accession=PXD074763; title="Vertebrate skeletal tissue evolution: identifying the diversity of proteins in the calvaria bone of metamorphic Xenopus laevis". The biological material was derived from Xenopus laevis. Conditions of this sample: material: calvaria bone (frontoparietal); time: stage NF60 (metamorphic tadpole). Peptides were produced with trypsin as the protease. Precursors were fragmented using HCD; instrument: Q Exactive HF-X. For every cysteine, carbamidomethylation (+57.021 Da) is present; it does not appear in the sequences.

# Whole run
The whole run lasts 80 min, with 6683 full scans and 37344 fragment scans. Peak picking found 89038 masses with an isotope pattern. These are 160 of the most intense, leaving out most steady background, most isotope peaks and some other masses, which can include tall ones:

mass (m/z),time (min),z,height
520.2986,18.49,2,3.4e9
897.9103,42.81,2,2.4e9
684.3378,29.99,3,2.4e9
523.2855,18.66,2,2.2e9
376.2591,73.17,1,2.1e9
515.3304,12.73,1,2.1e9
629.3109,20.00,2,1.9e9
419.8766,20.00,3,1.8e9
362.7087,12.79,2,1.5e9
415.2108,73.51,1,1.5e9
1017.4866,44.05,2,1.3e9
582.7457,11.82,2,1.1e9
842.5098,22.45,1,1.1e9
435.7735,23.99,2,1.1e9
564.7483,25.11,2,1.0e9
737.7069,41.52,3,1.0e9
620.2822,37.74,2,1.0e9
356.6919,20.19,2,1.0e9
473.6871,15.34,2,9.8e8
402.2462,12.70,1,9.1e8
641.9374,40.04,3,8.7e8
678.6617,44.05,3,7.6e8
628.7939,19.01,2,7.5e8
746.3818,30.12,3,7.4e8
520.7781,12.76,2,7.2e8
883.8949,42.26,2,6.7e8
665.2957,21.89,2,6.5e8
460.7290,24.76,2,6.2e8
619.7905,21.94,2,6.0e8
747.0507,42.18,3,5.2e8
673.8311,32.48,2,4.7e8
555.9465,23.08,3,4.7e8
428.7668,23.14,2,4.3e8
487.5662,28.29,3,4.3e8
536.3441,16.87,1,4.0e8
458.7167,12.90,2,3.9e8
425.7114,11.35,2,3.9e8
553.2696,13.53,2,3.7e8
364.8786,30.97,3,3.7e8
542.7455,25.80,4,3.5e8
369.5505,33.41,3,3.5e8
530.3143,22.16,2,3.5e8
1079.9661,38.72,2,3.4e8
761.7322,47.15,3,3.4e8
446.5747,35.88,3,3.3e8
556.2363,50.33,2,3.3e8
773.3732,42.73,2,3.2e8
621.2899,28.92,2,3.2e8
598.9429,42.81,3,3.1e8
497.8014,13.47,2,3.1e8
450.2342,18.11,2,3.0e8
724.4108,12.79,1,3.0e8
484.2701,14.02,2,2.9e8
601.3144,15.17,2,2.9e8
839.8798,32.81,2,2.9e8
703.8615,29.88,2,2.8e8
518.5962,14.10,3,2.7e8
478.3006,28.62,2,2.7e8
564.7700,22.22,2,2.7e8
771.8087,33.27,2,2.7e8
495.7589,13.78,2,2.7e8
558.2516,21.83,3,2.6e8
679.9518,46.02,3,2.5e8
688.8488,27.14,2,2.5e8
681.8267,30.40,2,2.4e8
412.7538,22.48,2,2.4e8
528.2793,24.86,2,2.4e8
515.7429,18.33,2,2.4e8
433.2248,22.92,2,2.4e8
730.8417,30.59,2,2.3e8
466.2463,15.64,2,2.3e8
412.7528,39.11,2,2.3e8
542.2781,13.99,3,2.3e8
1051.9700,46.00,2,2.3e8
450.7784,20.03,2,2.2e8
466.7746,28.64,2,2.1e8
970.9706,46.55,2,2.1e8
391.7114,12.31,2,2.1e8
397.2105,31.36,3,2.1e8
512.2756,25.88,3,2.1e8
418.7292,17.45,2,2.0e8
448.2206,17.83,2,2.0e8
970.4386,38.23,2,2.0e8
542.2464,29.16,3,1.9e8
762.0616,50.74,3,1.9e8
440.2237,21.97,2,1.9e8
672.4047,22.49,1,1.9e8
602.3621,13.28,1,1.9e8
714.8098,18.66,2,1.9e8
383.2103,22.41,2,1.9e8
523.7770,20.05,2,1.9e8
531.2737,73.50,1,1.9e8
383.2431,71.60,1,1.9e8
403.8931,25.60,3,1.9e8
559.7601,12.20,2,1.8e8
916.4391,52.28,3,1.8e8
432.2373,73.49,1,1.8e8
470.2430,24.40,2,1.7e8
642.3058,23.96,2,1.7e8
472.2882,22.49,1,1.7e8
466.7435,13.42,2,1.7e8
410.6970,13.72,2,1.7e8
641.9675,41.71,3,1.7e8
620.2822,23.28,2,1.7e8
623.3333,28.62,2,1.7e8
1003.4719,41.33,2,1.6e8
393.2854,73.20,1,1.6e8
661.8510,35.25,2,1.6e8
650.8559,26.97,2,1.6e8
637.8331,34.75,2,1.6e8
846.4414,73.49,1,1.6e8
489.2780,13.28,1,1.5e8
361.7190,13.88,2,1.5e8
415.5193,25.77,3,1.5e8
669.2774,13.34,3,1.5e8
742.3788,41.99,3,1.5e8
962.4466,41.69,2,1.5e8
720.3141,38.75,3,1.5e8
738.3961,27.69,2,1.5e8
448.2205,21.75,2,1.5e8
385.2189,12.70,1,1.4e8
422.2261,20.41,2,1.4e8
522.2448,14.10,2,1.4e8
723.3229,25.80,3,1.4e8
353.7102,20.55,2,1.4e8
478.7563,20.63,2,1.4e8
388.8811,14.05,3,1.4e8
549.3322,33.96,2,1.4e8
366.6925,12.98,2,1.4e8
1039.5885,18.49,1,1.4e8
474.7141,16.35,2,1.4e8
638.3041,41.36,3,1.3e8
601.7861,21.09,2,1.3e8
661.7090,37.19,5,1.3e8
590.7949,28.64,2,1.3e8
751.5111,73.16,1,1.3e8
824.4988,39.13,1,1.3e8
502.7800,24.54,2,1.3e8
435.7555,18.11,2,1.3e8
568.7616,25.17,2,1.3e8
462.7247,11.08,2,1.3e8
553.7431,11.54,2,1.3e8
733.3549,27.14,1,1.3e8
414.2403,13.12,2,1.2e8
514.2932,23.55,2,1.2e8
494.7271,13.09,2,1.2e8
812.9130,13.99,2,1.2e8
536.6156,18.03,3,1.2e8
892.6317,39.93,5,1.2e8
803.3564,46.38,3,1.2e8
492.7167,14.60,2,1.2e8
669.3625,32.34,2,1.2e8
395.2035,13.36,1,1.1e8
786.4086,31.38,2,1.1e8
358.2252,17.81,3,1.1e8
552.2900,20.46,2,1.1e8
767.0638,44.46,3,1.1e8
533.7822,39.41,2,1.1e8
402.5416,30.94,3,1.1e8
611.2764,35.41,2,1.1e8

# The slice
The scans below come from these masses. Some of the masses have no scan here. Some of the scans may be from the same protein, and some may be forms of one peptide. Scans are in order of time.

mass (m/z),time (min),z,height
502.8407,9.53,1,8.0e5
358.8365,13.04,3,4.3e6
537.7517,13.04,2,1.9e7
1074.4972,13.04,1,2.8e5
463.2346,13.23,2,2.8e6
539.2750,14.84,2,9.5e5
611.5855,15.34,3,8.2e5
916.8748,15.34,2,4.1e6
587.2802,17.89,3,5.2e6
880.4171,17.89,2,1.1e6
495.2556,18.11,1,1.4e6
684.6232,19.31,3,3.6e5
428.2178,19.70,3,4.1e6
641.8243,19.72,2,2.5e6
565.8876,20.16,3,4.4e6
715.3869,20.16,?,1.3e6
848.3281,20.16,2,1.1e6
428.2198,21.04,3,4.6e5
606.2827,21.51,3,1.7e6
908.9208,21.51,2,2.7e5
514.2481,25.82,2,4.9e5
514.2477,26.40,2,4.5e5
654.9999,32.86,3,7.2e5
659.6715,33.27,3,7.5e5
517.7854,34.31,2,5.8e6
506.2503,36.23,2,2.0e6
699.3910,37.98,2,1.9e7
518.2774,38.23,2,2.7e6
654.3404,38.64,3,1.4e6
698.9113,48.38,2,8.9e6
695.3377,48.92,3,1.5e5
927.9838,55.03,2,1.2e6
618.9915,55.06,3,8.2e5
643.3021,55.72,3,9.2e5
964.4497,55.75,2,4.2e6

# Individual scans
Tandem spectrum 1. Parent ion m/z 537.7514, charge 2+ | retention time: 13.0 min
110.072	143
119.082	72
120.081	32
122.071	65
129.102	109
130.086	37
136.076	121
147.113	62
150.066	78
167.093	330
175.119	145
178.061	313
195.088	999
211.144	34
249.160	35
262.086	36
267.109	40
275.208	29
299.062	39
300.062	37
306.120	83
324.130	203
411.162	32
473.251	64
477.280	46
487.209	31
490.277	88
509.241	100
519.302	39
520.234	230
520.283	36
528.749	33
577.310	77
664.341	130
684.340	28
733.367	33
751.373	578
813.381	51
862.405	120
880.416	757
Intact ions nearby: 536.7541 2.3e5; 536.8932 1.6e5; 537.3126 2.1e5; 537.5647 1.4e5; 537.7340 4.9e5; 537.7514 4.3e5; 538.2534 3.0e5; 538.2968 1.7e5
Identified fragments: 110.072 -> imm. H, 120.081 -> imm. F, 167.093 -> a2, 175.119 -> y1, 195.088 -> b2, 267.109 -> internal-HE, 306.120 -> b3-H2O, 324.130 -> b3, 411.162 -> b4, 473.251 -> y4-NH3, 490.277 -> y4, 509.241 -> y9 2+, 528.749 -> parent-H2O 2+, 577.310 -> y5, 664.341 -> y6, 733.367 -> y7-H2O, 751.373 -> y7, 862.405 -> y8-H2O, 880.416 -> y8
Ranking:
#1 GHESSSPAFR (99%)

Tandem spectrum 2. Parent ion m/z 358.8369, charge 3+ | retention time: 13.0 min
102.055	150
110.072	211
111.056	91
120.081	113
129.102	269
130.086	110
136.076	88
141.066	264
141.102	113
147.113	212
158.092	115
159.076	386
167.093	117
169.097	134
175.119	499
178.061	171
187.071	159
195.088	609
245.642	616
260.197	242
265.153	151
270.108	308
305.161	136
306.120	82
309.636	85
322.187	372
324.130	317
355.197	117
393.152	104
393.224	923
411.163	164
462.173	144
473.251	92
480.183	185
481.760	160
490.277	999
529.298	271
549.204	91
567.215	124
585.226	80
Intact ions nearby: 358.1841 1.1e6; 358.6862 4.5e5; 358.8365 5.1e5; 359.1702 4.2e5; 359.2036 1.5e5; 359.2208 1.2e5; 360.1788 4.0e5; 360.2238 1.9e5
The same neutral mass as scan 1, in a different charge state and at about the same time. Shared peaks include that scan's b2, b3, b4, y1 and y4.
Identified fragments: 102.055 -> imm. E, 110.072 -> imm. H, 120.081 -> imm. F, 141.102 -> internal-PA-CO, 158.092 -> y1-NH3, 167.093 -> a2, 169.097 -> internal-PA, 175.119 -> y1, 195.088 -> b2, 245.642 -> y4 2+, 305.161 -> y2-NH3, 306.120 -> b3-H2O, 322.187 -> y2, 324.130 -> b3, 393.152 -> b4-H2O, 393.224 -> y3, 411.163 -> b4, 473.251 -> y4-NH3, 480.183 -> b5-H2O, 490.277 -> y4, 567.215 -> b6-H2O, 585.226 -> b6
Ranking:
#1 GHESSSPAFR (99%)

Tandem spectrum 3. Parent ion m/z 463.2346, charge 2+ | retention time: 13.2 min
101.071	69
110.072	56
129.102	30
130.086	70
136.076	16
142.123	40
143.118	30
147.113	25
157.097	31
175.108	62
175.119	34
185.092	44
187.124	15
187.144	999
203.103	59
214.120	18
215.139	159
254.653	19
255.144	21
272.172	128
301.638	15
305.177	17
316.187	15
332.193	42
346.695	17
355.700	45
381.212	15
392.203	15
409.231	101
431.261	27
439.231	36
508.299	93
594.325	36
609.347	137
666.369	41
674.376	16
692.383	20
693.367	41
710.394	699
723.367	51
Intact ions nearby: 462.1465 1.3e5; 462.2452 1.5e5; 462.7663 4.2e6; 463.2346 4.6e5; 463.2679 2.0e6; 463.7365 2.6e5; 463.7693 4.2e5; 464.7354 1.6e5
Identified fragments: 101.071 -> imm. Q, 129.102 -> y1-H2O, 130.086 -> y1-NH3, 136.076 -> imm. Y, 147.113 -> y1, 175.108 -> a2, 185.092 -> b2-H2O, 203.103 -> b2, 332.193 -> y3, 431.261 -> y4, 594.325 -> y5, 723.367 -> y6
Ranking:
#1 TTEYVGQK (90%)

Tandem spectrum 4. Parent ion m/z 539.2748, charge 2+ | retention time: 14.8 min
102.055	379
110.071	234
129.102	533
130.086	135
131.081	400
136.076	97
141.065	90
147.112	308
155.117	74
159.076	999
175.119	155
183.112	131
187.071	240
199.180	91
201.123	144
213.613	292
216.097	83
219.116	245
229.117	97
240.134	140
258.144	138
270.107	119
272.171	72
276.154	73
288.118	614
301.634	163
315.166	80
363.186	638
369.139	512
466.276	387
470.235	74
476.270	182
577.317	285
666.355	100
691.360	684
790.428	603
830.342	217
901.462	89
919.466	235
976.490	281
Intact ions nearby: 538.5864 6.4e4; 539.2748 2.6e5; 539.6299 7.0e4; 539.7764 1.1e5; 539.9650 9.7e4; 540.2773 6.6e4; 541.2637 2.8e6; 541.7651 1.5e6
Identified fragments: 102.055 -> imm. E, 129.102 -> y1-H2O, 130.086 -> y1-NH3, 131.081 -> a2, 141.065 -> b2-H2O, 147.112 -> y1, 159.076 -> b2, 183.112 -> internal-IS-H2O, 187.071 -> internal-GE, 201.123 -> internal-IS, 216.097 -> internal-NT, 229.117 -> internal-EV, 258.144 -> y2-H2O, 270.107 -> b3-H2O, 276.154 -> y2, 288.118 -> b3, 315.166 -> internal-VNT, 363.186 -> y3, 476.270 -> y4, 577.317 -> y5, 691.360 -> y6, 790.428 -> y7, 901.462 -> y8-H2O, 919.466 -> y8, 976.490 -> y9
Ranking:
#1 TGEVNTISEK (99%)

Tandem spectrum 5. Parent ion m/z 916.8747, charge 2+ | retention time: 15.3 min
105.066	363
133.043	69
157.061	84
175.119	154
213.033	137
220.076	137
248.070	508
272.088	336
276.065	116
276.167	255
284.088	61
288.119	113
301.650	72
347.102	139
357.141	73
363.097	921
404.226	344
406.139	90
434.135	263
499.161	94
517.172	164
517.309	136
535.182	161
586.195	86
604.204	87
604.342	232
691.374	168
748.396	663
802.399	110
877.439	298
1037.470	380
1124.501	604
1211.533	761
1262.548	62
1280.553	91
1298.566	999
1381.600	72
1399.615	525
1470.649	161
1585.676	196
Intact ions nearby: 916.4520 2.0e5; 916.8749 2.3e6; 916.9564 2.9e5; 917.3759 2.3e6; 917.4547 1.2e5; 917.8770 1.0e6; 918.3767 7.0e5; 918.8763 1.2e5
Identified fragments: 133.043 -> imm. C(cam), 175.119 -> y1, 220.076 -> a2, 248.070 -> b2, 276.065 -> internal-CD, 276.167 -> y2, 288.119 -> internal-DAT, 347.102 -> internal-CDA, 363.097 -> b3, 404.226 -> y3, 406.139 -> a4, 434.135 -> b4, 517.172 -> b5-H2O, 517.309 -> y4, 535.182 -> b5, 604.204 -> b6-H2O, 604.342 -> y5, 691.374 -> y6, 748.396 -> y7, 877.439 -> y8, 1037.470 -> y9, 1124.501 -> y10, 1211.533 -> y11, 1280.553 -> y12-H2O, 1298.566 -> y12, 1381.600 -> y13-H2O, 1399.615 -> y13, 1470.649 -> y14, 1585.676 -> y15
Ranking:
#1 SCDATSSSCEGSSIQTR (99%)

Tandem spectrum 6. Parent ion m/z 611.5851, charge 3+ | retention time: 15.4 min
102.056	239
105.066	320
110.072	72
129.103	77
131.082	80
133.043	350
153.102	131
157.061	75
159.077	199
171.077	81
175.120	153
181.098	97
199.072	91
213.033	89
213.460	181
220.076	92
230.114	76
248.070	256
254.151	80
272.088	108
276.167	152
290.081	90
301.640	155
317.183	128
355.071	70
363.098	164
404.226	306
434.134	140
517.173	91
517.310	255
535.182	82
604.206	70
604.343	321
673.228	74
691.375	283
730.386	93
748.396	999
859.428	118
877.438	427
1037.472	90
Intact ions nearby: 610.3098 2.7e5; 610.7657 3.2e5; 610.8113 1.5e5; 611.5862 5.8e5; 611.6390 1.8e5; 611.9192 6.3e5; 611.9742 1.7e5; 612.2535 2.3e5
Same neutral mass as scan 5, in a different charge state and at about the same time. Shared peaks include scan 5's y2, y3, y4, y5, y6, y7, y8 and y9.
Identified fragments: 102.056 -> imm. E, 133.043 -> imm. C(cam), 175.120 -> y1, 220.076 -> a2, 230.114 -> internal-QT, 248.070 -> b2, 276.167 -> y2, 290.081 -> internal-CE, 363.098 -> b3, 404.226 -> y3, 434.134 -> b4, 517.173 -> b5-H2O, 517.310 -> y4, 535.182 -> b5, 604.206 -> b6-H2O, 604.343 -> y5, 691.375 -> y6, 730.386 -> y7-H2O, 748.396 -> y7, 859.428 -> y8-H2O, 877.438 -> y8, 1037.472 -> y9
Ranking:
#1 SCDATSSSCEGSSIQTR (99%)

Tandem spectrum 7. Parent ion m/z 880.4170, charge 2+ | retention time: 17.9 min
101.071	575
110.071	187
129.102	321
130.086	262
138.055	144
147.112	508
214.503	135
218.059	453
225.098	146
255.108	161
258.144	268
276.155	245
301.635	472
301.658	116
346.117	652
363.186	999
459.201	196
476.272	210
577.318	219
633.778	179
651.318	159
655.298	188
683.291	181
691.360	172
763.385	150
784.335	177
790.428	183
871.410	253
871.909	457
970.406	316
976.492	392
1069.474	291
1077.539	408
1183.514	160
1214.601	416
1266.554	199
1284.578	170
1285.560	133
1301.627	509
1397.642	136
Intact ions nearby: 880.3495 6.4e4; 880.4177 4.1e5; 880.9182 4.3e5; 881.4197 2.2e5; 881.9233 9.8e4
Against scan 4, this peptide measures about 682.28 Da heavier. Recurring here: scan 4's y1, y2, y3, y4, y5, y6, y7 and y9. Shifted by that mass: that scan's b3 to 970.406 (b9 here).
Identified fragments: 101.071 -> imm. Q, 110.071 -> imm. H, 129.102 -> y1-H2O, 130.086 -> y1-NH3, 147.112 -> y1, 218.059 -> b2, 225.098 -> internal-SH, 258.144 -> y2-H2O, 276.155 -> y2, 346.117 -> b3, 363.186 -> y3, 459.201 -> b4, 476.272 -> y4, 577.318 -> y5, 633.778 -> b12-H2O 2+, 651.318 -> y12 2+, 655.298 -> a6, 683.291 -> b6, 691.360 -> y6, 784.335 -> b7, 790.428 -> y7, 871.410 -> parent-H2O 2+, 871.909 -> parent-NH3 2+, 970.406 -> b9, 976.492 -> y9, 1069.474 -> b10, 1077.539 -> y10, 1183.514 -> b11, 1214.601 -> y11, 1266.554 -> b12-H2O, 1301.627 -> y12, 1397.642 -> b13
Ranking:
#1 GCQLSHTGEVNTISEK (99%)

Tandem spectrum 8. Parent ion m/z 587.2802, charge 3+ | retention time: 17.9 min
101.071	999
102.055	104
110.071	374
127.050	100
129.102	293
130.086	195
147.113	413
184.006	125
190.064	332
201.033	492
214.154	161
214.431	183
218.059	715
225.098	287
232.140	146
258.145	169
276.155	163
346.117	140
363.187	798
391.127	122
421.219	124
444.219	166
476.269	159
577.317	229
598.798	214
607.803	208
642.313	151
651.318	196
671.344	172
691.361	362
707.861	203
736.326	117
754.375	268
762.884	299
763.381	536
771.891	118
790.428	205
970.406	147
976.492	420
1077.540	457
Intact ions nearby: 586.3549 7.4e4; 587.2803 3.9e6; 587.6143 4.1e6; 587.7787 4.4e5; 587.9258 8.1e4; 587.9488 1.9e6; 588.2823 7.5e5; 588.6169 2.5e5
Same neutral mass as scan 7, in a different charge state and at about the same time. Shared peaks include that scan's y3, y4, y5, y6, y7, y9, y10 and y12 2+.
Identified fragments: 101.071 -> imm. Q, 102.055 -> imm. E, 110.071 -> imm. H, 129.102 -> y1-H2O, 130.086 -> y1-NH3, 147.113 -> y1, 190.064 -> a2, 218.059 -> b2, 225.098 -> internal-SH, 258.145 -> y2-H2O, 276.155 -> y2, 346.117 -> b3, 363.187 -> y3, 476.269 -> y4, 577.317 -> y5, 598.798 -> y11-H2O 2+, 607.803 -> y11 2+, 642.313 -> y12-H2O 2+, 651.318 -> y12 2+, 691.361 -> y6, 707.861 -> y13 2+, 762.884 -> y14-H2O 2+, 763.381 -> y14-NH3 2+, 771.891 -> y14 2+, 790.428 -> y7, 970.406 -> b9, 976.492 -> y9, 1077.540 -> y10
Ranking:
#1 GCQLSHTGEVNTISEK (99%)

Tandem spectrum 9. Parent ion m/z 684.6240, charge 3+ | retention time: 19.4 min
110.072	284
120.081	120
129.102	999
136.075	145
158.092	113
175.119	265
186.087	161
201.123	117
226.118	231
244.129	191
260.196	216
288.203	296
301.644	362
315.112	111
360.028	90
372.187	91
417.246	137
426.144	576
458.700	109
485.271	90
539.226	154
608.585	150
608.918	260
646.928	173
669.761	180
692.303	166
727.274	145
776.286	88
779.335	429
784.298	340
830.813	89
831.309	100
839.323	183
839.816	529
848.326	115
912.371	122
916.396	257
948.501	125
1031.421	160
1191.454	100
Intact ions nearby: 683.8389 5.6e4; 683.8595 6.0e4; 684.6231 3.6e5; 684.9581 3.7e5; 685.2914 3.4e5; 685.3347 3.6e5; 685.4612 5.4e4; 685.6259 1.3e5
Identified fragments: 110.072 -> imm. H, 120.081 -> imm. F, 158.092 -> y1-NH3, 175.119 -> y1, 201.123 -> a2, 244.129 -> internal-DK, 288.203 -> y2, 372.187 -> internal-DKQ, 417.246 -> y3, 458.700 -> y7 2+, 485.271 -> b4, 608.585 -> y14 3+, 608.918 -> y14 3+ isotope, 646.928 -> y15 3+, 669.761 -> y10 2+, 692.303 -> y5, 727.274 -> y11 2+, 779.335 -> y6, 784.298 -> y12 2+, 839.323 -> y13-H2O 2+, 839.816 -> y13-NH3 2+, 848.326 -> y13 2+, 912.371 -> y14 2+, 916.396 -> y7, 1031.421 -> y8, 1191.454 -> y9
Ranking:
#1 IDKQNDFCDHSCDELR (99%)

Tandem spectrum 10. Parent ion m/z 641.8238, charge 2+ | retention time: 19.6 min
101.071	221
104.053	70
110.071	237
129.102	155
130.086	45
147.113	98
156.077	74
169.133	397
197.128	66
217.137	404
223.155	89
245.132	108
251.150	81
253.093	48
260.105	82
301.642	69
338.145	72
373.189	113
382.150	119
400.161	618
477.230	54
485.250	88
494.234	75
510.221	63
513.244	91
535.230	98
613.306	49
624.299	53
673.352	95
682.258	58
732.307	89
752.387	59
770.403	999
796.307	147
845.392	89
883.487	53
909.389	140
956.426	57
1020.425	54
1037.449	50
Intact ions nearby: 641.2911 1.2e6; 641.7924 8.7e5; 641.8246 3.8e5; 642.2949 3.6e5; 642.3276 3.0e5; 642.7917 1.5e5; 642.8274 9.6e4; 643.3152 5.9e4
Identified fragments: 110.071 -> imm. H, 129.102 -> y1-H2O, 130.086 -> y1-NH3, 147.113 -> y1, 169.133 -> internal-PV-CO, 197.128 -> internal-PV, 223.155 -> internal-HI-CO, 251.150 -> internal-HI, 253.093 -> internal-DH, 382.150 -> b3-H2O, 400.161 -> b3, 477.230 -> y4, 485.250 -> a4, 513.244 -> b4, 624.299 -> internal-PPVNSE, 673.352 -> y6, 752.387 -> y7-H2O, 770.403 -> y7, 883.487 -> y8
Ranking:
#1 FDHIPPVNSEK (99%)
Probably mixed in: LMQLNM[Oxidation]CNNK, charge 2, m/z 641.29; its peaks: 245.132 -> b2, 373.189 -> b3, 535.230 -> y4, 796.307 -> y6, 909.389 -> y7, 1037.449 -> y8

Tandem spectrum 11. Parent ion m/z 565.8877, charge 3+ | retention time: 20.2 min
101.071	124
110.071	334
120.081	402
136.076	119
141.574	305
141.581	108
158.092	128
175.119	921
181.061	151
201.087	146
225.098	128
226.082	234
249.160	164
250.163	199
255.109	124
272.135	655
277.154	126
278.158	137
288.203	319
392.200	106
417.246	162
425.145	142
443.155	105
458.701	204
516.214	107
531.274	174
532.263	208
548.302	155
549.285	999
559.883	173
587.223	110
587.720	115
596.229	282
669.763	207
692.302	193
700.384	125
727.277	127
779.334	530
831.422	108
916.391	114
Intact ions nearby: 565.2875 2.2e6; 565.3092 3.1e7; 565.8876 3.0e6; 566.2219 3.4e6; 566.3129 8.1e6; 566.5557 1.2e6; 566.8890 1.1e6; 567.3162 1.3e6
Against scan 9, the neutral mass is about 356.21 Da lighter. The peaks in common include that scan's y2, y3, y5, y6, y7, y7 2+, y10 2+ and y11 2+.
Identified fragments: 101.071 -> a1, 110.071 -> imm. H, 120.081 -> imm. F, 158.092 -> y1-NH3, 175.119 -> y1, 225.098 -> b2-H2O, 226.082 -> b2-NH3, 288.203 -> y2, 417.246 -> y3, 458.701 -> y7 2+, 516.214 -> y8 2+, 559.883 -> parent-H2O 3+, 587.223 -> y9-H2O 2+, 587.720 -> y9-NH3 2+, 596.229 -> y9 2+, 669.763 -> y10 2+, 692.302 -> y5, 727.277 -> y11 2+, 779.334 -> y6, 916.391 -> y7
Ranking:
#1 QNDFCDHSCDELR (99%)

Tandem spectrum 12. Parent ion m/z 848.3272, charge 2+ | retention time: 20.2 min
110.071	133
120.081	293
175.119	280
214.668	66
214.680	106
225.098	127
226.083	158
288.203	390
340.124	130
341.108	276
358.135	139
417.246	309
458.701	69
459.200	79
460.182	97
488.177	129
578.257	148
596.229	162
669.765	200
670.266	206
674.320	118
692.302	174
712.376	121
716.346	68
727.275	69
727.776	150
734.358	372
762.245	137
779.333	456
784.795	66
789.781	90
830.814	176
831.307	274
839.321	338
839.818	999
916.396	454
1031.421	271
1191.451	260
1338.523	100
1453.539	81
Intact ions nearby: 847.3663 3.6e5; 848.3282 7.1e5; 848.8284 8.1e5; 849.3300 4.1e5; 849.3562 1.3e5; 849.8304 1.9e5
Same neutral mass as scan 11, at another charge and at about the same time. Recurring here: scan 11's y3, y5, y6, y7, y7 2+, y9 2+, y10 2+ and y11 2+.
Identified fragments: 110.071 -> imm. H, 120.081 -> imm. F, 175.119 -> y1, 225.098 -> b2-H2O, 226.083 -> b2-NH3, 288.203 -> y2, 340.124 -> b3-H2O, 341.108 -> b3-NH3, 358.135 -> b3, 417.246 -> y3, 458.701 -> y7 2+, 459.200 -> y7 2+ isotope, 488.177 -> b4-NH3, 596.229 -> y9 2+, 669.765 -> y10 2+, 670.266 -> y10 2+ isotope, 692.302 -> y5, 727.275 -> y11 2+, 762.245 -> b6-H2O, 779.333 -> y6, 839.321 -> parent-H2O 2+, 839.818 -> parent-NH3 2+, 916.396 -> y7, 1031.421 -> y8, 1191.451 -> y9, 1338.523 -> y10, 1453.539 -> y11
Ranking:
#1 QNDFCDHSCDELR (99%)

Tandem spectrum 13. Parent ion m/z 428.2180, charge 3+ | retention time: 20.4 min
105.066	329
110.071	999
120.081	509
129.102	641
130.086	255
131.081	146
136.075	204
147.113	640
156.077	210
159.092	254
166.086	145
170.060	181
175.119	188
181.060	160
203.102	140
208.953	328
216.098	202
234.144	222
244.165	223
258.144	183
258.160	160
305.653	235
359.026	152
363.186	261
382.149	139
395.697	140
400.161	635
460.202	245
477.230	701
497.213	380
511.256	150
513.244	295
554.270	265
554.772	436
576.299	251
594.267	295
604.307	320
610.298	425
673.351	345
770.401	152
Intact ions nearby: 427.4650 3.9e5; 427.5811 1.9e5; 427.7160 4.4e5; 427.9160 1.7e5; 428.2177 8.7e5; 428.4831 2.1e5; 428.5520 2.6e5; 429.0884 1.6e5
The same neutral mass as scan 10, at another charge. Recurring here: that scan's b3, b4, y1, y4, y6 and y7.
Identified fragments: 110.071 -> imm. H, 120.081 -> imm. F, 129.102 -> y1-H2O, 130.086 -> y1-NH3, 147.113 -> y1, 258.144 -> y2-H2O, 305.653 -> b5 2+, 363.186 -> y3, 382.149 -> b3-H2O, 400.161 -> b3, 460.202 -> y4-NH3, 477.230 -> y4, 513.244 -> b4, 576.299 -> y5, 610.298 -> b5, 673.351 -> y6, 770.401 -> y7
Ranking:
#1 FDHIPPVNSEK (99%)

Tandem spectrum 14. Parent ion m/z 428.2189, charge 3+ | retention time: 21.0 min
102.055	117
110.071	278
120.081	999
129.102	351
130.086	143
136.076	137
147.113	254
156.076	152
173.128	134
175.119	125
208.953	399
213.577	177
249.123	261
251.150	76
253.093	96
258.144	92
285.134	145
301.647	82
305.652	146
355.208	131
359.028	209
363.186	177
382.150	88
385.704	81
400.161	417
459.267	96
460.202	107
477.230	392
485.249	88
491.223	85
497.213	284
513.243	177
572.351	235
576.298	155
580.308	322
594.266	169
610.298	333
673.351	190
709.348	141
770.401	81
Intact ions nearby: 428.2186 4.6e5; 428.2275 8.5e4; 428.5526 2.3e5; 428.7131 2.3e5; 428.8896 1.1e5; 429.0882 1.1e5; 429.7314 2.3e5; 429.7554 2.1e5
Same neutral mass as scan 10, at another charge. Shared peaks include that scan's b3, b4, y1, y4, y6 and y7.
Identified fragments: 102.055 -> imm. E, 110.071 -> imm. H, 120.081 -> imm. F, 129.102 -> y1-H2O, 130.086 -> y1-NH3, 147.113 -> y1, 251.150 -> internal-HI, 253.093 -> internal-DH, 258.144 -> y2-H2O, 305.652 -> b5 2+, 363.186 -> y3, 382.150 -> b3-H2O, 385.704 -> y7 2+, 400.161 -> b3, 460.202 -> y4-NH3, 477.230 -> y4, 485.249 -> a4, 513.243 -> b4, 576.298 -> y5, 610.298 -> b5, 673.351 -> y6, 770.401 -> y7
Ranking:
#1 FDHIPPVNSEK (99%)

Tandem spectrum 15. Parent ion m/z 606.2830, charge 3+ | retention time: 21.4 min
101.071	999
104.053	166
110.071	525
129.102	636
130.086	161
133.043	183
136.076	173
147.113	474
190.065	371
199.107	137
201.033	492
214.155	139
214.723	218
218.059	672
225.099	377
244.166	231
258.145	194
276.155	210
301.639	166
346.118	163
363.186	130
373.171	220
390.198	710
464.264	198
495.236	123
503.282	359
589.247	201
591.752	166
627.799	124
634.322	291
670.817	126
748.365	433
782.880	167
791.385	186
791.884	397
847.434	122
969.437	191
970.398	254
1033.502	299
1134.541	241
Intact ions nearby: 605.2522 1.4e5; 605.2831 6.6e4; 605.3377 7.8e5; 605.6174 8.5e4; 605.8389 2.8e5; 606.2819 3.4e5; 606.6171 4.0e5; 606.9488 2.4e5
Identified fragments: 101.071 -> imm. Q, 104.053 -> imm. M, 110.071 -> imm. H, 129.102 -> y1-H2O, 130.086 -> y1-NH3, 133.043 -> imm. C(cam), 147.113 -> y1, 190.065 -> a2, 218.059 -> b2, 225.099 -> internal-SH, 258.145 -> y2-H2O, 276.155 -> y2, 346.118 -> b3, 373.171 -> y3-NH3, 390.198 -> y3, 503.282 -> y4, 634.322 -> y5, 670.817 -> y12-H2O 2+, 748.365 -> y6, 791.385 -> y14-H2O 2+, 791.884 -> y14-NH3 2+, 847.434 -> y7, 970.398 -> b9, 1033.502 -> y9, 1134.541 -> y10
Ranking:
#1 GCQLSHTGEVNMINEK (99%)

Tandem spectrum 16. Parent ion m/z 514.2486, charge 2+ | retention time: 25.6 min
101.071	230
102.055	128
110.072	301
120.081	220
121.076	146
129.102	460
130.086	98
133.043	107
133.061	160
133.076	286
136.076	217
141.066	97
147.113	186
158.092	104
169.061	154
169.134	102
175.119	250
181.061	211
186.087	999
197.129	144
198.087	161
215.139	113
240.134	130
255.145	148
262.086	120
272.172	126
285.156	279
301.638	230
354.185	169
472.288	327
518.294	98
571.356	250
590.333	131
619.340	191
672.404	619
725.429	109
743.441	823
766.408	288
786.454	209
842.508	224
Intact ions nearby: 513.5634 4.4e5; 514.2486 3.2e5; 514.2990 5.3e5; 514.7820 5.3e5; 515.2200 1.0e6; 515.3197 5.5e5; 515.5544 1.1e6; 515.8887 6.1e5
Identified fragments: 102.055 -> imm. E, 120.081 -> imm. F, 158.092 -> y1-NH3, 175.119 -> y1, 198.087 -> b2-CH4SO, 262.086 -> b2, 518.294 -> y4, 619.340 -> y5, 766.408 -> y6
Ranking:
#1 NM[Oxidation]FTELTR (90%)

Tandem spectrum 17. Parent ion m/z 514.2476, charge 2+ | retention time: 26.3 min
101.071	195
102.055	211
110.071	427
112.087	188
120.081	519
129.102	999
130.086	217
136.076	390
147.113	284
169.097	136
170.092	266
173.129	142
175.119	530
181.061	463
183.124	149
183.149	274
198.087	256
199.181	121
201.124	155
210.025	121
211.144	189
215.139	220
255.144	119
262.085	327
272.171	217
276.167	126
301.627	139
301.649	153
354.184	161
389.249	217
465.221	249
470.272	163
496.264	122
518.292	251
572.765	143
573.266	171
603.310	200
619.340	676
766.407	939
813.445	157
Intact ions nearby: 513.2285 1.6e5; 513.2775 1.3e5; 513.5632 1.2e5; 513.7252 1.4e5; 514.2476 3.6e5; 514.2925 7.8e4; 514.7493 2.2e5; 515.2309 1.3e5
Same precursor as scan 16. Recurring here: scan 16's b2, y1, y4, y5 and y6.
Identified fragments: 102.055 -> imm. E, 112.087 -> imm. R-NH3, 120.081 -> imm. F, 175.119 -> y1, 198.087 -> b2-CH4SO, 262.085 -> b2, 276.167 -> y2, 389.249 -> y3, 518.292 -> y4, 619.340 -> y5, 766.407 -> y6
Ranking:
#1 NM[Oxidation]FTELTR (99%)

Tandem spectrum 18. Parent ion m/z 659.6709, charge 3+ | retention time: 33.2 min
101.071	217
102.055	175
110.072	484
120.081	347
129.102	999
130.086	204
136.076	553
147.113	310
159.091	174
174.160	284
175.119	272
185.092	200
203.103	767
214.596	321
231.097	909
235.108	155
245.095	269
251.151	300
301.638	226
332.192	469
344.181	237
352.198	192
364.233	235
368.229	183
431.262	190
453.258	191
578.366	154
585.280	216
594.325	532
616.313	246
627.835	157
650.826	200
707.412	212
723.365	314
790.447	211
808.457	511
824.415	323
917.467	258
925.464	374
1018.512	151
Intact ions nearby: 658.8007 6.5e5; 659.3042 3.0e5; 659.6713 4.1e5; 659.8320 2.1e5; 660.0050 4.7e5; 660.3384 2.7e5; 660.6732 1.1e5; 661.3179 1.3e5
Against scan 3, the neutral mass is about 1051.54 Da heavier. The peaks in common include that scan's y1, y3, y4 and y6.
Identified fragments: 101.071 -> imm. Q, 102.055 -> imm. E, 110.072 -> imm. H, 129.102 -> y1-H2O, 130.086 -> y1-NH3, 136.076 -> imm. Y, 147.113 -> y1, 203.103 -> a2, 231.097 -> b2, 245.095 -> internal-PM[Oxidation], 251.151 -> internal-LH, 332.192 -> y3, 344.181 -> b3, 352.198 -> internal-HLT, 364.233 -> internal-ILH, 431.262 -> y4, 453.258 -> b8 2+, 585.280 -> y10 2+, 594.325 -> b5, 707.412 -> b6, 723.365 -> y6, 790.447 -> b7-H2O, 808.457 -> b7, 824.415 -> y7, 925.464 -> y8
Ranking:
#1 TEILHLTPM[Oxidation]TTEYVGQK (99%)

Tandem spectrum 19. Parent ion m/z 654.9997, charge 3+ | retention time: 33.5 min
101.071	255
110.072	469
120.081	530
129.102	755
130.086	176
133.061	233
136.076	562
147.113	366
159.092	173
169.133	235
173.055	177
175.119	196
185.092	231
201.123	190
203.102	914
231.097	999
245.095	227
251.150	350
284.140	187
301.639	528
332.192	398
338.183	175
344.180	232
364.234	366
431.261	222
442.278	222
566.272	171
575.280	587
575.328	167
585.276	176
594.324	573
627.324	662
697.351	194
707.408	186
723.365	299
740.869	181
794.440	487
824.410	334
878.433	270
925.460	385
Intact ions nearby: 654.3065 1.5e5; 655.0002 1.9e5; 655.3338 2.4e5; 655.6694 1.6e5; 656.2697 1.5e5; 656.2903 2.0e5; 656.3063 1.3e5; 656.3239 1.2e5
Relative to scan 3, this peptide measures about 1037.52 Da heavier. Recurring here: scan 3's y1, y3, y4 and y6.
Identified fragments: 101.071 -> imm. Q, 110.072 -> imm. H, 129.102 -> y1-H2O, 130.086 -> y1-NH3, 136.076 -> imm. Y, 147.113 -> y1, 185.092 -> internal-SP, 201.123 -> internal-LS, 203.102 -> a2, 231.097 -> b2, 245.095 -> internal-PM[Oxidation], 251.150 -> internal-LH, 332.192 -> y3, 338.183 -> internal-HLS, 344.180 -> b3, 364.234 -> internal-ILH, 431.261 -> y4, 585.276 -> y10 2+, 594.324 -> b5, 707.408 -> b6, 723.365 -> y6, 794.440 -> b7, 824.410 -> y7, 925.460 -> y8
Ranking:
#1 TEILHLSPM[Oxidation]TTEYVGQK (99%)

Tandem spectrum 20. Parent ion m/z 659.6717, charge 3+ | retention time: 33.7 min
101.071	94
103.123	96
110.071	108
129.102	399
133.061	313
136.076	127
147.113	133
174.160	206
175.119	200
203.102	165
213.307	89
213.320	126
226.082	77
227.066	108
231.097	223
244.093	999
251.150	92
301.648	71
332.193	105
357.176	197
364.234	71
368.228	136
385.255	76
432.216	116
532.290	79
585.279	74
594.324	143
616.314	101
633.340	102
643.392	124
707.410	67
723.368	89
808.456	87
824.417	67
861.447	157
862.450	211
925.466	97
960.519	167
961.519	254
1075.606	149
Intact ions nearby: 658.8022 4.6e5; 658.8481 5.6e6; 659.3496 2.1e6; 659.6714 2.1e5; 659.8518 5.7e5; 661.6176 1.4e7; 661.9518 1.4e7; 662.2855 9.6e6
The same precursor as scan 18 and at about the same time. Shared peaks include scan 18's b6, b7, y1, y3, y6, y7, y8 and y10 2+.
Identified fragments: 101.071 -> imm. Q, 110.071 -> imm. H, 129.102 -> y1-H2O, 136.076 -> imm. Y, 147.113 -> y1, 203.102 -> a2, 231.097 -> b2, 332.193 -> y3, 364.234 -> internal-ILH, 585.279 -> y10 2+, 594.324 -> b5, 707.410 -> b6, 723.368 -> y6, 808.456 -> b7, 824.417 -> y7, 925.466 -> y8
Ranking:
#1 TEILHLTPM[Oxidation]TTEYVGQK (99%)

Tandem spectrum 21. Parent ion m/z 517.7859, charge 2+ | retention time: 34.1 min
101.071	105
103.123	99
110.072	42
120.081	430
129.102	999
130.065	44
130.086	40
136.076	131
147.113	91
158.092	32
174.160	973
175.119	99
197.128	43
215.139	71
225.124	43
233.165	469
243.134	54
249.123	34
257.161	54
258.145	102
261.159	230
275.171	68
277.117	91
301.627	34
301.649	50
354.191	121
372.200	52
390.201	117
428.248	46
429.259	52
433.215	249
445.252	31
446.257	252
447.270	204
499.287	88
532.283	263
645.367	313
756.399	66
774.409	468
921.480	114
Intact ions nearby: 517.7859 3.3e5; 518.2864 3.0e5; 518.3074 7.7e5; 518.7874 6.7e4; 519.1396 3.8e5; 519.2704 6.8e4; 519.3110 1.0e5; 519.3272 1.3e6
Identified fragments: 120.081 -> imm. F, 158.092 -> y1-NH3, 175.119 -> y1, 215.139 -> internal-EL-CO, 225.124 -> internal-EL-H2O, 233.165 -> a2, 243.134 -> internal-EL, 249.123 -> internal-FE-CO, 261.159 -> b2, 277.117 -> internal-FE, 390.201 -> b3, 433.215 -> y4, 532.283 -> y5, 645.367 -> y6, 756.399 -> y7-H2O, 774.409 -> y7, 921.480 -> y8
Ranking:
#1 LFELVSNGR (99%)

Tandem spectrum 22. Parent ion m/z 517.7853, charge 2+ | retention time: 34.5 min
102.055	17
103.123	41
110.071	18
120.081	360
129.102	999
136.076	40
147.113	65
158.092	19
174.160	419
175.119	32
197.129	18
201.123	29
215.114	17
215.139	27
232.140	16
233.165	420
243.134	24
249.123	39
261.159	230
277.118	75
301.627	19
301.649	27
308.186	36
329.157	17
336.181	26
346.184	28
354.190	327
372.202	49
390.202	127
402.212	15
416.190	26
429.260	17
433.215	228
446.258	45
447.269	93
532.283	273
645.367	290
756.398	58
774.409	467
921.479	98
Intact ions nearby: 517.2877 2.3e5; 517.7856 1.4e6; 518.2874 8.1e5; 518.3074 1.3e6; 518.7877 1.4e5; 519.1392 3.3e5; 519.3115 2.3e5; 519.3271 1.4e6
Same precursor as scan 21 and at about the same time. The peaks in common include scan 21's b2, b3, y1, y4, y5, y6, y7 and y8.
Identified fragments: 102.055 -> imm. E, 120.081 -> imm. F, 158.092 -> y1-NH3, 175.119 -> y1, 215.114 -> y2-NH3, 215.139 -> internal-EL-CO, 232.140 -> y2, 233.165 -> a2, 243.134 -> internal-EL, 249.123 -> internal-FE-CO, 261.159 -> b2, 277.118 -> internal-FE, 329.157 -> y3-NH3, 346.184 -> y3, 390.202 -> b3, 416.190 -> y4-NH3, 433.215 -> y4, 532.283 -> y5, 645.367 -> y6, 756.398 -> y7-H2O, 774.409 -> y7, 921.479 -> y8
Ranking:
#1 LFELVSNGR (99%)

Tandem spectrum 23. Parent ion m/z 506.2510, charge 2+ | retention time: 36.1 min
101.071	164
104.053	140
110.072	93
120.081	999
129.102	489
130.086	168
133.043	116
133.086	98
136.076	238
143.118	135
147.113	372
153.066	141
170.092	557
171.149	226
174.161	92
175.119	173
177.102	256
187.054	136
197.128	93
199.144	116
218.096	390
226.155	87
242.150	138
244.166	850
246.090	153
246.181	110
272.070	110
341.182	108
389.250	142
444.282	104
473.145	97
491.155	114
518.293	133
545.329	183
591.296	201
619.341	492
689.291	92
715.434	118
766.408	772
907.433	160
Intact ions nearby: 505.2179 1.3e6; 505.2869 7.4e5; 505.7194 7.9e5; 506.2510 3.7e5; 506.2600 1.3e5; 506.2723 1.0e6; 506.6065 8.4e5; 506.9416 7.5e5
Against scan 17, this peptide measures about 15.99 Da lighter. Shared peaks include that scan's y1, y3, y4, y5 and y6. Moved by the same mass: that scan's b2 to 246.090.
Identified fragments: 104.053 -> imm. M, 120.081 -> imm. F, 175.119 -> y1, 218.096 -> a2, 246.090 -> b2, 389.250 -> y3, 518.293 -> y4, 619.341 -> y5, 766.408 -> y6
Ranking:
#1 NMFTELTR (99%)

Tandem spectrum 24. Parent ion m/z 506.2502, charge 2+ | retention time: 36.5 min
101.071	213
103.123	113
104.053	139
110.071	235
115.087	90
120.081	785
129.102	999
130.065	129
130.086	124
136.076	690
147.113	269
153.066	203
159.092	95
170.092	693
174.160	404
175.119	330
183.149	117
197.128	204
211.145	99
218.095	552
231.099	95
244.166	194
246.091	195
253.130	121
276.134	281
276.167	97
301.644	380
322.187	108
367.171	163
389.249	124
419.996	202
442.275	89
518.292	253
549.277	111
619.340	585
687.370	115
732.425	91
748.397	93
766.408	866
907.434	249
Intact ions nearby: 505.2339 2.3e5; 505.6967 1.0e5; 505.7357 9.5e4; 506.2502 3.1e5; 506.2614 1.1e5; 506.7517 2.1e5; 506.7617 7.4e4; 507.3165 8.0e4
The same precursor as scan 23 and at about the same time. The peaks in common include scan 23's b2, y1, y3, y4, y5 and y6.
Identified fragments: 104.053 -> imm. M, 120.081 -> imm. F, 175.119 -> y1, 218.095 -> a2, 246.091 -> b2, 276.167 -> y2, 389.249 -> y3, 518.292 -> y4, 619.340 -> y5, 748.397 -> y6-H2O, 766.408 -> y6
Ranking:
#1 NMFTELTR (99%)

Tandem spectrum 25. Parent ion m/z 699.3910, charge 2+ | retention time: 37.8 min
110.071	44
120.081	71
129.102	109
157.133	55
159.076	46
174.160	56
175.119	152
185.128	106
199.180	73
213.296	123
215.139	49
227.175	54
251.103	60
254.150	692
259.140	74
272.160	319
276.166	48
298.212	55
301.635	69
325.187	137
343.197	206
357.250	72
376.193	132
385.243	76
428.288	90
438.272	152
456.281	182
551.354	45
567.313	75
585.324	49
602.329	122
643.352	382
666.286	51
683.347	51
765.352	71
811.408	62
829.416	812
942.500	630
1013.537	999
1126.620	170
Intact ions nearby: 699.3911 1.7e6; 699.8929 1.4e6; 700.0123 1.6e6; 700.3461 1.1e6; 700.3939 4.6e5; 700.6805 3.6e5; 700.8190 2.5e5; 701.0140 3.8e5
Identified fragments: 157.133 -> internal-IA-CO, 159.076 -> b2, 175.119 -> y1, 185.128 -> internal-IA, 199.180 -> internal-LI-CO, 215.139 -> internal-TL, 227.175 -> internal-LI, 254.150 -> b3-H2O, 272.160 -> b3, 298.212 -> internal-LIA, 325.187 -> internal-GPGI, 357.250 -> a4, 376.193 -> y3, 385.243 -> b4, 428.288 -> a5, 438.272 -> b5-H2O, 456.281 -> b5, 551.354 -> b6-H2O, 643.352 -> y6, 683.347 -> y7-NH3, 811.408 -> y8-H2O, 829.416 -> y8, 942.500 -> y9, 1013.537 -> y10, 1126.620 -> y11
Ranking:
#1 GTLIAIEGPGISNR (99%)

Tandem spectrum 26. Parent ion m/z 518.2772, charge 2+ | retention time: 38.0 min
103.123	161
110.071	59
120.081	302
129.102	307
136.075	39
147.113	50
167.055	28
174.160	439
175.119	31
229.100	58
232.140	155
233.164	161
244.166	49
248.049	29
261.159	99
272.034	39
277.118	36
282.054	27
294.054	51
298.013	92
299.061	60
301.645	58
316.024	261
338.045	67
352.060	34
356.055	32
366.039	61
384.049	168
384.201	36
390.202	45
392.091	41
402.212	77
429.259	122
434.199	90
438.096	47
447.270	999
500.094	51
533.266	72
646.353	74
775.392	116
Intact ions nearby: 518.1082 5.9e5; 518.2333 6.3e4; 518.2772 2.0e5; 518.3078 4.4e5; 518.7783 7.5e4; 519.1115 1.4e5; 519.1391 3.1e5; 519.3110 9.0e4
Relative to scan 21, the neutral mass is about 0.98 Da heavier. Recurring here: scan 21's b2, b3 and y1. Moved by the same mass: scan 21's y4 to 434.199, y5 to 533.266, y6 to 646.353, y7 to 775.392.
Identified fragments: 120.081 -> imm. F, 175.119 -> y1, 232.140 -> y2, 233.164 -> a2, 261.159 -> b2, 390.202 -> b3, 434.199 -> y4, 533.266 -> y5, 646.353 -> y6, 775.392 -> y7
Ranking:
#1 LFELVSN[Deamidated]GR (98%)

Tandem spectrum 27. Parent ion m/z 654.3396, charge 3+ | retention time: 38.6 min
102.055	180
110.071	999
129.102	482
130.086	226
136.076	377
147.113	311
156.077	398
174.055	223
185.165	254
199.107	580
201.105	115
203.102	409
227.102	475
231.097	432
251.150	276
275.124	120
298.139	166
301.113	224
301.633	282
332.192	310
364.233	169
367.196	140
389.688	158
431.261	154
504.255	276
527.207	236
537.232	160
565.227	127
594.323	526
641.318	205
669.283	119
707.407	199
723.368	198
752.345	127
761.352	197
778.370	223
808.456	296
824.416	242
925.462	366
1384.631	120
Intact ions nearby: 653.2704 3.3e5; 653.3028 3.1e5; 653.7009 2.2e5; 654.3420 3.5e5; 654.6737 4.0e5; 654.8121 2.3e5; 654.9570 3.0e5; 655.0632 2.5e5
Compared with scan 18, this peptide measures about 15.99 Da lighter. The peaks in common include that scan's b6, b7, y1, y3, y4, y6, y7 and y8.
Identified fragments: 102.055 -> imm. E, 110.071 -> imm. H, 129.102 -> y1-H2O, 130.086 -> y1-NH3, 136.076 -> imm. Y, 147.113 -> y1, 199.107 -> internal-TP, 203.102 -> a2, 231.097 -> b2, 251.150 -> internal-LH, 332.192 -> y3, 364.233 -> internal-ILH, 431.261 -> y4, 594.323 -> b5, 707.407 -> b6, 723.368 -> y6, 808.456 -> b7, 824.416 -> y7, 925.462 -> y8
Ranking:
#1 TEILHLTPMTTEYVGQK (99%)

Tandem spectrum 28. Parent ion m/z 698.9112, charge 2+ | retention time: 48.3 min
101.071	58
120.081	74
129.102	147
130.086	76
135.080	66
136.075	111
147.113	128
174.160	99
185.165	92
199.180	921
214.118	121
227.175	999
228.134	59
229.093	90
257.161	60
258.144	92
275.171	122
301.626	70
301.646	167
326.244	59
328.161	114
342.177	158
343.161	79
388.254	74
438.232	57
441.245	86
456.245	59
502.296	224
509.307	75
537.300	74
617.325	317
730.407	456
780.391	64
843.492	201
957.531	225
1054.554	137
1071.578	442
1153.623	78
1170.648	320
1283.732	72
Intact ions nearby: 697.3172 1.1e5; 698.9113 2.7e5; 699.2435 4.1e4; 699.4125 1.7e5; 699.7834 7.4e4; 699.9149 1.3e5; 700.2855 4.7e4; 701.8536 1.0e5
Identified fragments: 101.071 -> imm. Q, 129.102 -> y1-H2O, 130.086 -> y1-NH3, 147.113 -> y1, 199.180 -> a2, 214.118 -> internal-VN, 227.175 -> b2, 228.134 -> internal-NL, 229.093 -> internal-NN, 257.161 -> y2-H2O, 258.144 -> y2-NH3, 275.171 -> y2, 326.244 -> b3, 328.161 -> internal-VNN, 342.177 -> internal-NNL, 343.161 -> internal-LDN, 388.254 -> y3, 441.245 -> internal-LVNN, 456.245 -> internal-NLLD, 502.296 -> y4, 537.300 -> b5-NH3, 617.325 -> y5, 730.407 -> y6, 843.492 -> y7, 957.531 -> y8, 1054.554 -> y9-NH3, 1071.578 -> y9, 1153.623 -> y10-NH3, 1170.648 -> y10, 1283.732 -> y11
Ranking:
#1 ILVNNLLDNLQK (99%)

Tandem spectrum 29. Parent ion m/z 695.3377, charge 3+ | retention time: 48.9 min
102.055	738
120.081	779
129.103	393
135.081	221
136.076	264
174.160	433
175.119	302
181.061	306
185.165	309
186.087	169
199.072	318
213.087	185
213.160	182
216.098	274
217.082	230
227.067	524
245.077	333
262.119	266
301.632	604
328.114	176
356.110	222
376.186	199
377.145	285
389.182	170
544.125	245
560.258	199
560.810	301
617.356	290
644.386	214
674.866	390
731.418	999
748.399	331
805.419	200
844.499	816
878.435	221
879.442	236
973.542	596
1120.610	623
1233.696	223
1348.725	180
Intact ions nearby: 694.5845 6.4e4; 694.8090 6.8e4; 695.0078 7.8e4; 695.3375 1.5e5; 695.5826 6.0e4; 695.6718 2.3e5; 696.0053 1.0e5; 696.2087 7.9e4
Identified fragments: 102.055 -> a1, 120.081 -> imm. F, 175.119 -> y1, 216.098 -> internal-TN, 217.082 -> a2, 227.067 -> b2-H2O, 245.077 -> b2, 262.119 -> internal-NF, 356.110 -> b3-H2O, 376.186 -> internal-FDL, 377.145 -> internal-NFD, 560.810 -> y9 2+, 617.356 -> y10 2+, 644.386 -> y5, 674.866 -> y11 2+, 731.418 -> y6, 748.399 -> y12 2+, 805.419 -> y13 2+, 844.499 -> y7, 973.542 -> y8, 1120.610 -> y9, 1233.696 -> y10, 1348.725 -> y11
Ranking:
#1 EDETNFDLFEISNINKR (99%)

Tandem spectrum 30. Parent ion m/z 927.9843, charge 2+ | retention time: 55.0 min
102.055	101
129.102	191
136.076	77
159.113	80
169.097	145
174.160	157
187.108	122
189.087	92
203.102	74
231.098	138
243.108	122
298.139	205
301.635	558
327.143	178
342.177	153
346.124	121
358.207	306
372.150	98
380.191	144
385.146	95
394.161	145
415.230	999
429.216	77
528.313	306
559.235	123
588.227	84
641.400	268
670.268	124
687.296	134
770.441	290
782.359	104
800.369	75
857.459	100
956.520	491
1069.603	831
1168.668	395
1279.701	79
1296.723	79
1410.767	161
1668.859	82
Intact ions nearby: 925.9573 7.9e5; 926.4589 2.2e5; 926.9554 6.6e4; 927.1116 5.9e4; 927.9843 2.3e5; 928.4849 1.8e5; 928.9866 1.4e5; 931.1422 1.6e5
Identified fragments: 102.055 -> imm. E, 129.102 -> y1-H2O, 159.113 -> a2, 169.097 -> b2-H2O, 187.108 -> b2, 243.108 -> internal-NQ, 298.139 -> b3-H2O, 342.177 -> internal-NQV, 346.124 -> internal-SEE, 358.207 -> y3, 372.150 -> internal-ENQ, 415.230 -> y4, 429.216 -> internal-LWE, 528.313 -> y5, 559.235 -> b5, 641.400 -> y6, 670.268 -> b6-NH3, 687.296 -> b6, 770.441 -> y7, 956.520 -> y8, 1069.603 -> y9, 1168.668 -> y10, 1279.701 -> y11-NH3, 1296.723 -> y11, 1410.767 -> y12, 1668.859 -> y14
Ranking:
#1 VSEENQVLWELIGPNK (99%)

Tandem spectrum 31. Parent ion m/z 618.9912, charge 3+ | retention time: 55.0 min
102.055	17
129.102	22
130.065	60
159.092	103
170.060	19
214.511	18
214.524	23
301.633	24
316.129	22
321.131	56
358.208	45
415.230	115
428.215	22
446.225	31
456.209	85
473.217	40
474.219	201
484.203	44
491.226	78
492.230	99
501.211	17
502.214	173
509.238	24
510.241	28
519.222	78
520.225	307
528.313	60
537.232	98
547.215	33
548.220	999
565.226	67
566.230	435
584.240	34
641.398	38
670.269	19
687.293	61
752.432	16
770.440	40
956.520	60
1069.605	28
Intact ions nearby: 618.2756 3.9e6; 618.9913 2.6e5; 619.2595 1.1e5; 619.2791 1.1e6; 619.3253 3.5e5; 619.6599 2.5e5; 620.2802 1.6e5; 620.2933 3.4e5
Same neutral mass as scan 30, at another charge and at about the same time. Shared peaks include scan 30's b6, y3, y4, y5, y6, y7, y8 and y9.
Identified fragments: 102.055 -> imm. E, 129.102 -> y1-H2O, 159.092 -> imm. W, 358.208 -> y3, 415.230 -> y4, 528.313 -> y5, 641.398 -> y6, 670.269 -> b6-NH3, 687.293 -> b6, 752.432 -> y7-H2O, 770.440 -> y7, 956.520 -> y8, 1069.605 -> y9
Ranking:
#1 VSEENQVLWELIGPNK (99%)

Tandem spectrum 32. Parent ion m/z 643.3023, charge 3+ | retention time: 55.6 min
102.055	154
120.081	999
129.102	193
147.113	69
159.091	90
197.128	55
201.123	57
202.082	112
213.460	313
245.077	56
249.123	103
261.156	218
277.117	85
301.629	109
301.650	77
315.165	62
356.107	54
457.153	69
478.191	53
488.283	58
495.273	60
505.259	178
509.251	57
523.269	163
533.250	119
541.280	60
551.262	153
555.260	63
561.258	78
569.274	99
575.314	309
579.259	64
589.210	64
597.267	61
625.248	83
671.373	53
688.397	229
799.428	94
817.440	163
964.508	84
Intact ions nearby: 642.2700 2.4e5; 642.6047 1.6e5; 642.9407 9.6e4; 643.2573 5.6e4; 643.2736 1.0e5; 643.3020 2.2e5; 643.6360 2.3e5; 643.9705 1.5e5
Compared with scan 29, the neutral mass is about 156.11 Da lighter. The peaks in common include that scan's b2. Moved by the same mass: scan 29's y5 to 488.283 (y4 here), y6 to 575.314 (y5 here), y7 to 688.397 (y6 here), y8 to 817.440 (y7 here), y9 to 964.508 (y8 here).
Identified fragments: 102.055 -> a1, 120.081 -> imm. F, 129.102 -> y1-H2O, 147.113 -> y1, 201.123 -> internal-IS, 202.082 -> internal-SN, 245.077 -> b2, 249.123 -> internal-FE-CO, 261.156 -> y2, 277.117 -> internal-FE, 315.165 -> internal-ISN, 356.107 -> b3-H2O, 457.153 -> b4-H2O, 478.191 -> internal-TNFD, 488.283 -> y4, 575.314 -> y5, 589.210 -> b5, 671.373 -> y6-NH3, 688.397 -> y6, 799.428 -> y7-H2O, 817.440 -> y7, 964.508 -> y8
Ranking:
#1 EDETNFDLFEISNINK (99%)

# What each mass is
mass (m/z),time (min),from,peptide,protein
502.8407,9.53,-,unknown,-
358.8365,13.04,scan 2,GHESSSPAFR,thbs2.S
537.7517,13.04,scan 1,GHESSSPAFR,thbs2.S
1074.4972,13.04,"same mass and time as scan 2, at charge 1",GHESSSPAFR,thbs2.S
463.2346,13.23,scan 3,TTEYVGQK,thbs2.S
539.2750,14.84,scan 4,TGEVNTISEK,a variant or close relative of thbs2.S
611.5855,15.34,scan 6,SCDATSSSCEGSSIQTR,thbs2.S
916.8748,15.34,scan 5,SCDATSSSCEGSSIQTR,thbs2.S
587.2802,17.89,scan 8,GCQLSHTGEVNTISEK,a variant or close relative of thbs2.S
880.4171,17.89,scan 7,GCQLSHTGEVNTISEK,a variant or close relative of thbs2.S
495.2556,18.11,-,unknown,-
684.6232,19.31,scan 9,IDKQNDFCDHSCDELR,thbs2.S
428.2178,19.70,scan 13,FDHIPPVNSEK,thbs2.S
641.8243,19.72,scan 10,FDHIPPVNSEK,thbs2.S
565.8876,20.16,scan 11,QNDFCDHSCDELR,thbs2.S
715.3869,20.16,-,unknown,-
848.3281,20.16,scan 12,QNDFCDHSCDELR,thbs2.S
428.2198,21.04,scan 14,FDHIPPVNSEK,thbs2.S
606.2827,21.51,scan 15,GCQLSHTGEVNMINEK,thbs2.S
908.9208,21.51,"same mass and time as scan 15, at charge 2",GCQLSHTGEVNMINEK,thbs2.S
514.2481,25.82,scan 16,NM[Oxidation]FTELTR,thbs2.S
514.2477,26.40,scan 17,NM[Oxidation]FTELTR,thbs2.S
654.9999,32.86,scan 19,TEILHLSPM[Oxidation]TTEYVGQK,a variant or close relative of thbs2.S
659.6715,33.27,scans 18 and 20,TEILHLTPM[Oxidation]TTEYVGQK,thbs2.S
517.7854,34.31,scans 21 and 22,LFELVSNGR,thbs2.S
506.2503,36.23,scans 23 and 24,NMFTELTR,thbs2.S
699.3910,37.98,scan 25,GTLIAIEGPGISNR,thbs2.S
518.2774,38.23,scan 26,LFELVSN[Deamidated]GR,thbs2.S
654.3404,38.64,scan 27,TEILHLTPMTTEYVGQK,thbs2.S
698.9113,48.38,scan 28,ILVNNLLDNLQK,thbs2.S
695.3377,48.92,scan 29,EDETNFDLFEISNINKR,thbs2.S
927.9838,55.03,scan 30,VSEENQVLWELIGPNK,thbs2.S
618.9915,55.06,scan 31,VSEENQVLWELIGPNK,thbs2.S
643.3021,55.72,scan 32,EDETNFDLFEISNINK,thbs2.S
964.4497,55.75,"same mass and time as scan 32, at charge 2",EDETNFDLFEISNINK,thbs2.S

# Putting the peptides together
- Scans 1, 2, 3, 4, 5, 6, 7, 8, 9, 10, 11, 12, 13, 14, 15, 16, 17, 18, 19, 20, 21, 22, 23, 24, 25, 26, 27, 28, 29, 30, 31 and 32: 18 peptides of Thrombospondin-2 (thbs2.S, A0A974HHB2) or of its close relatives.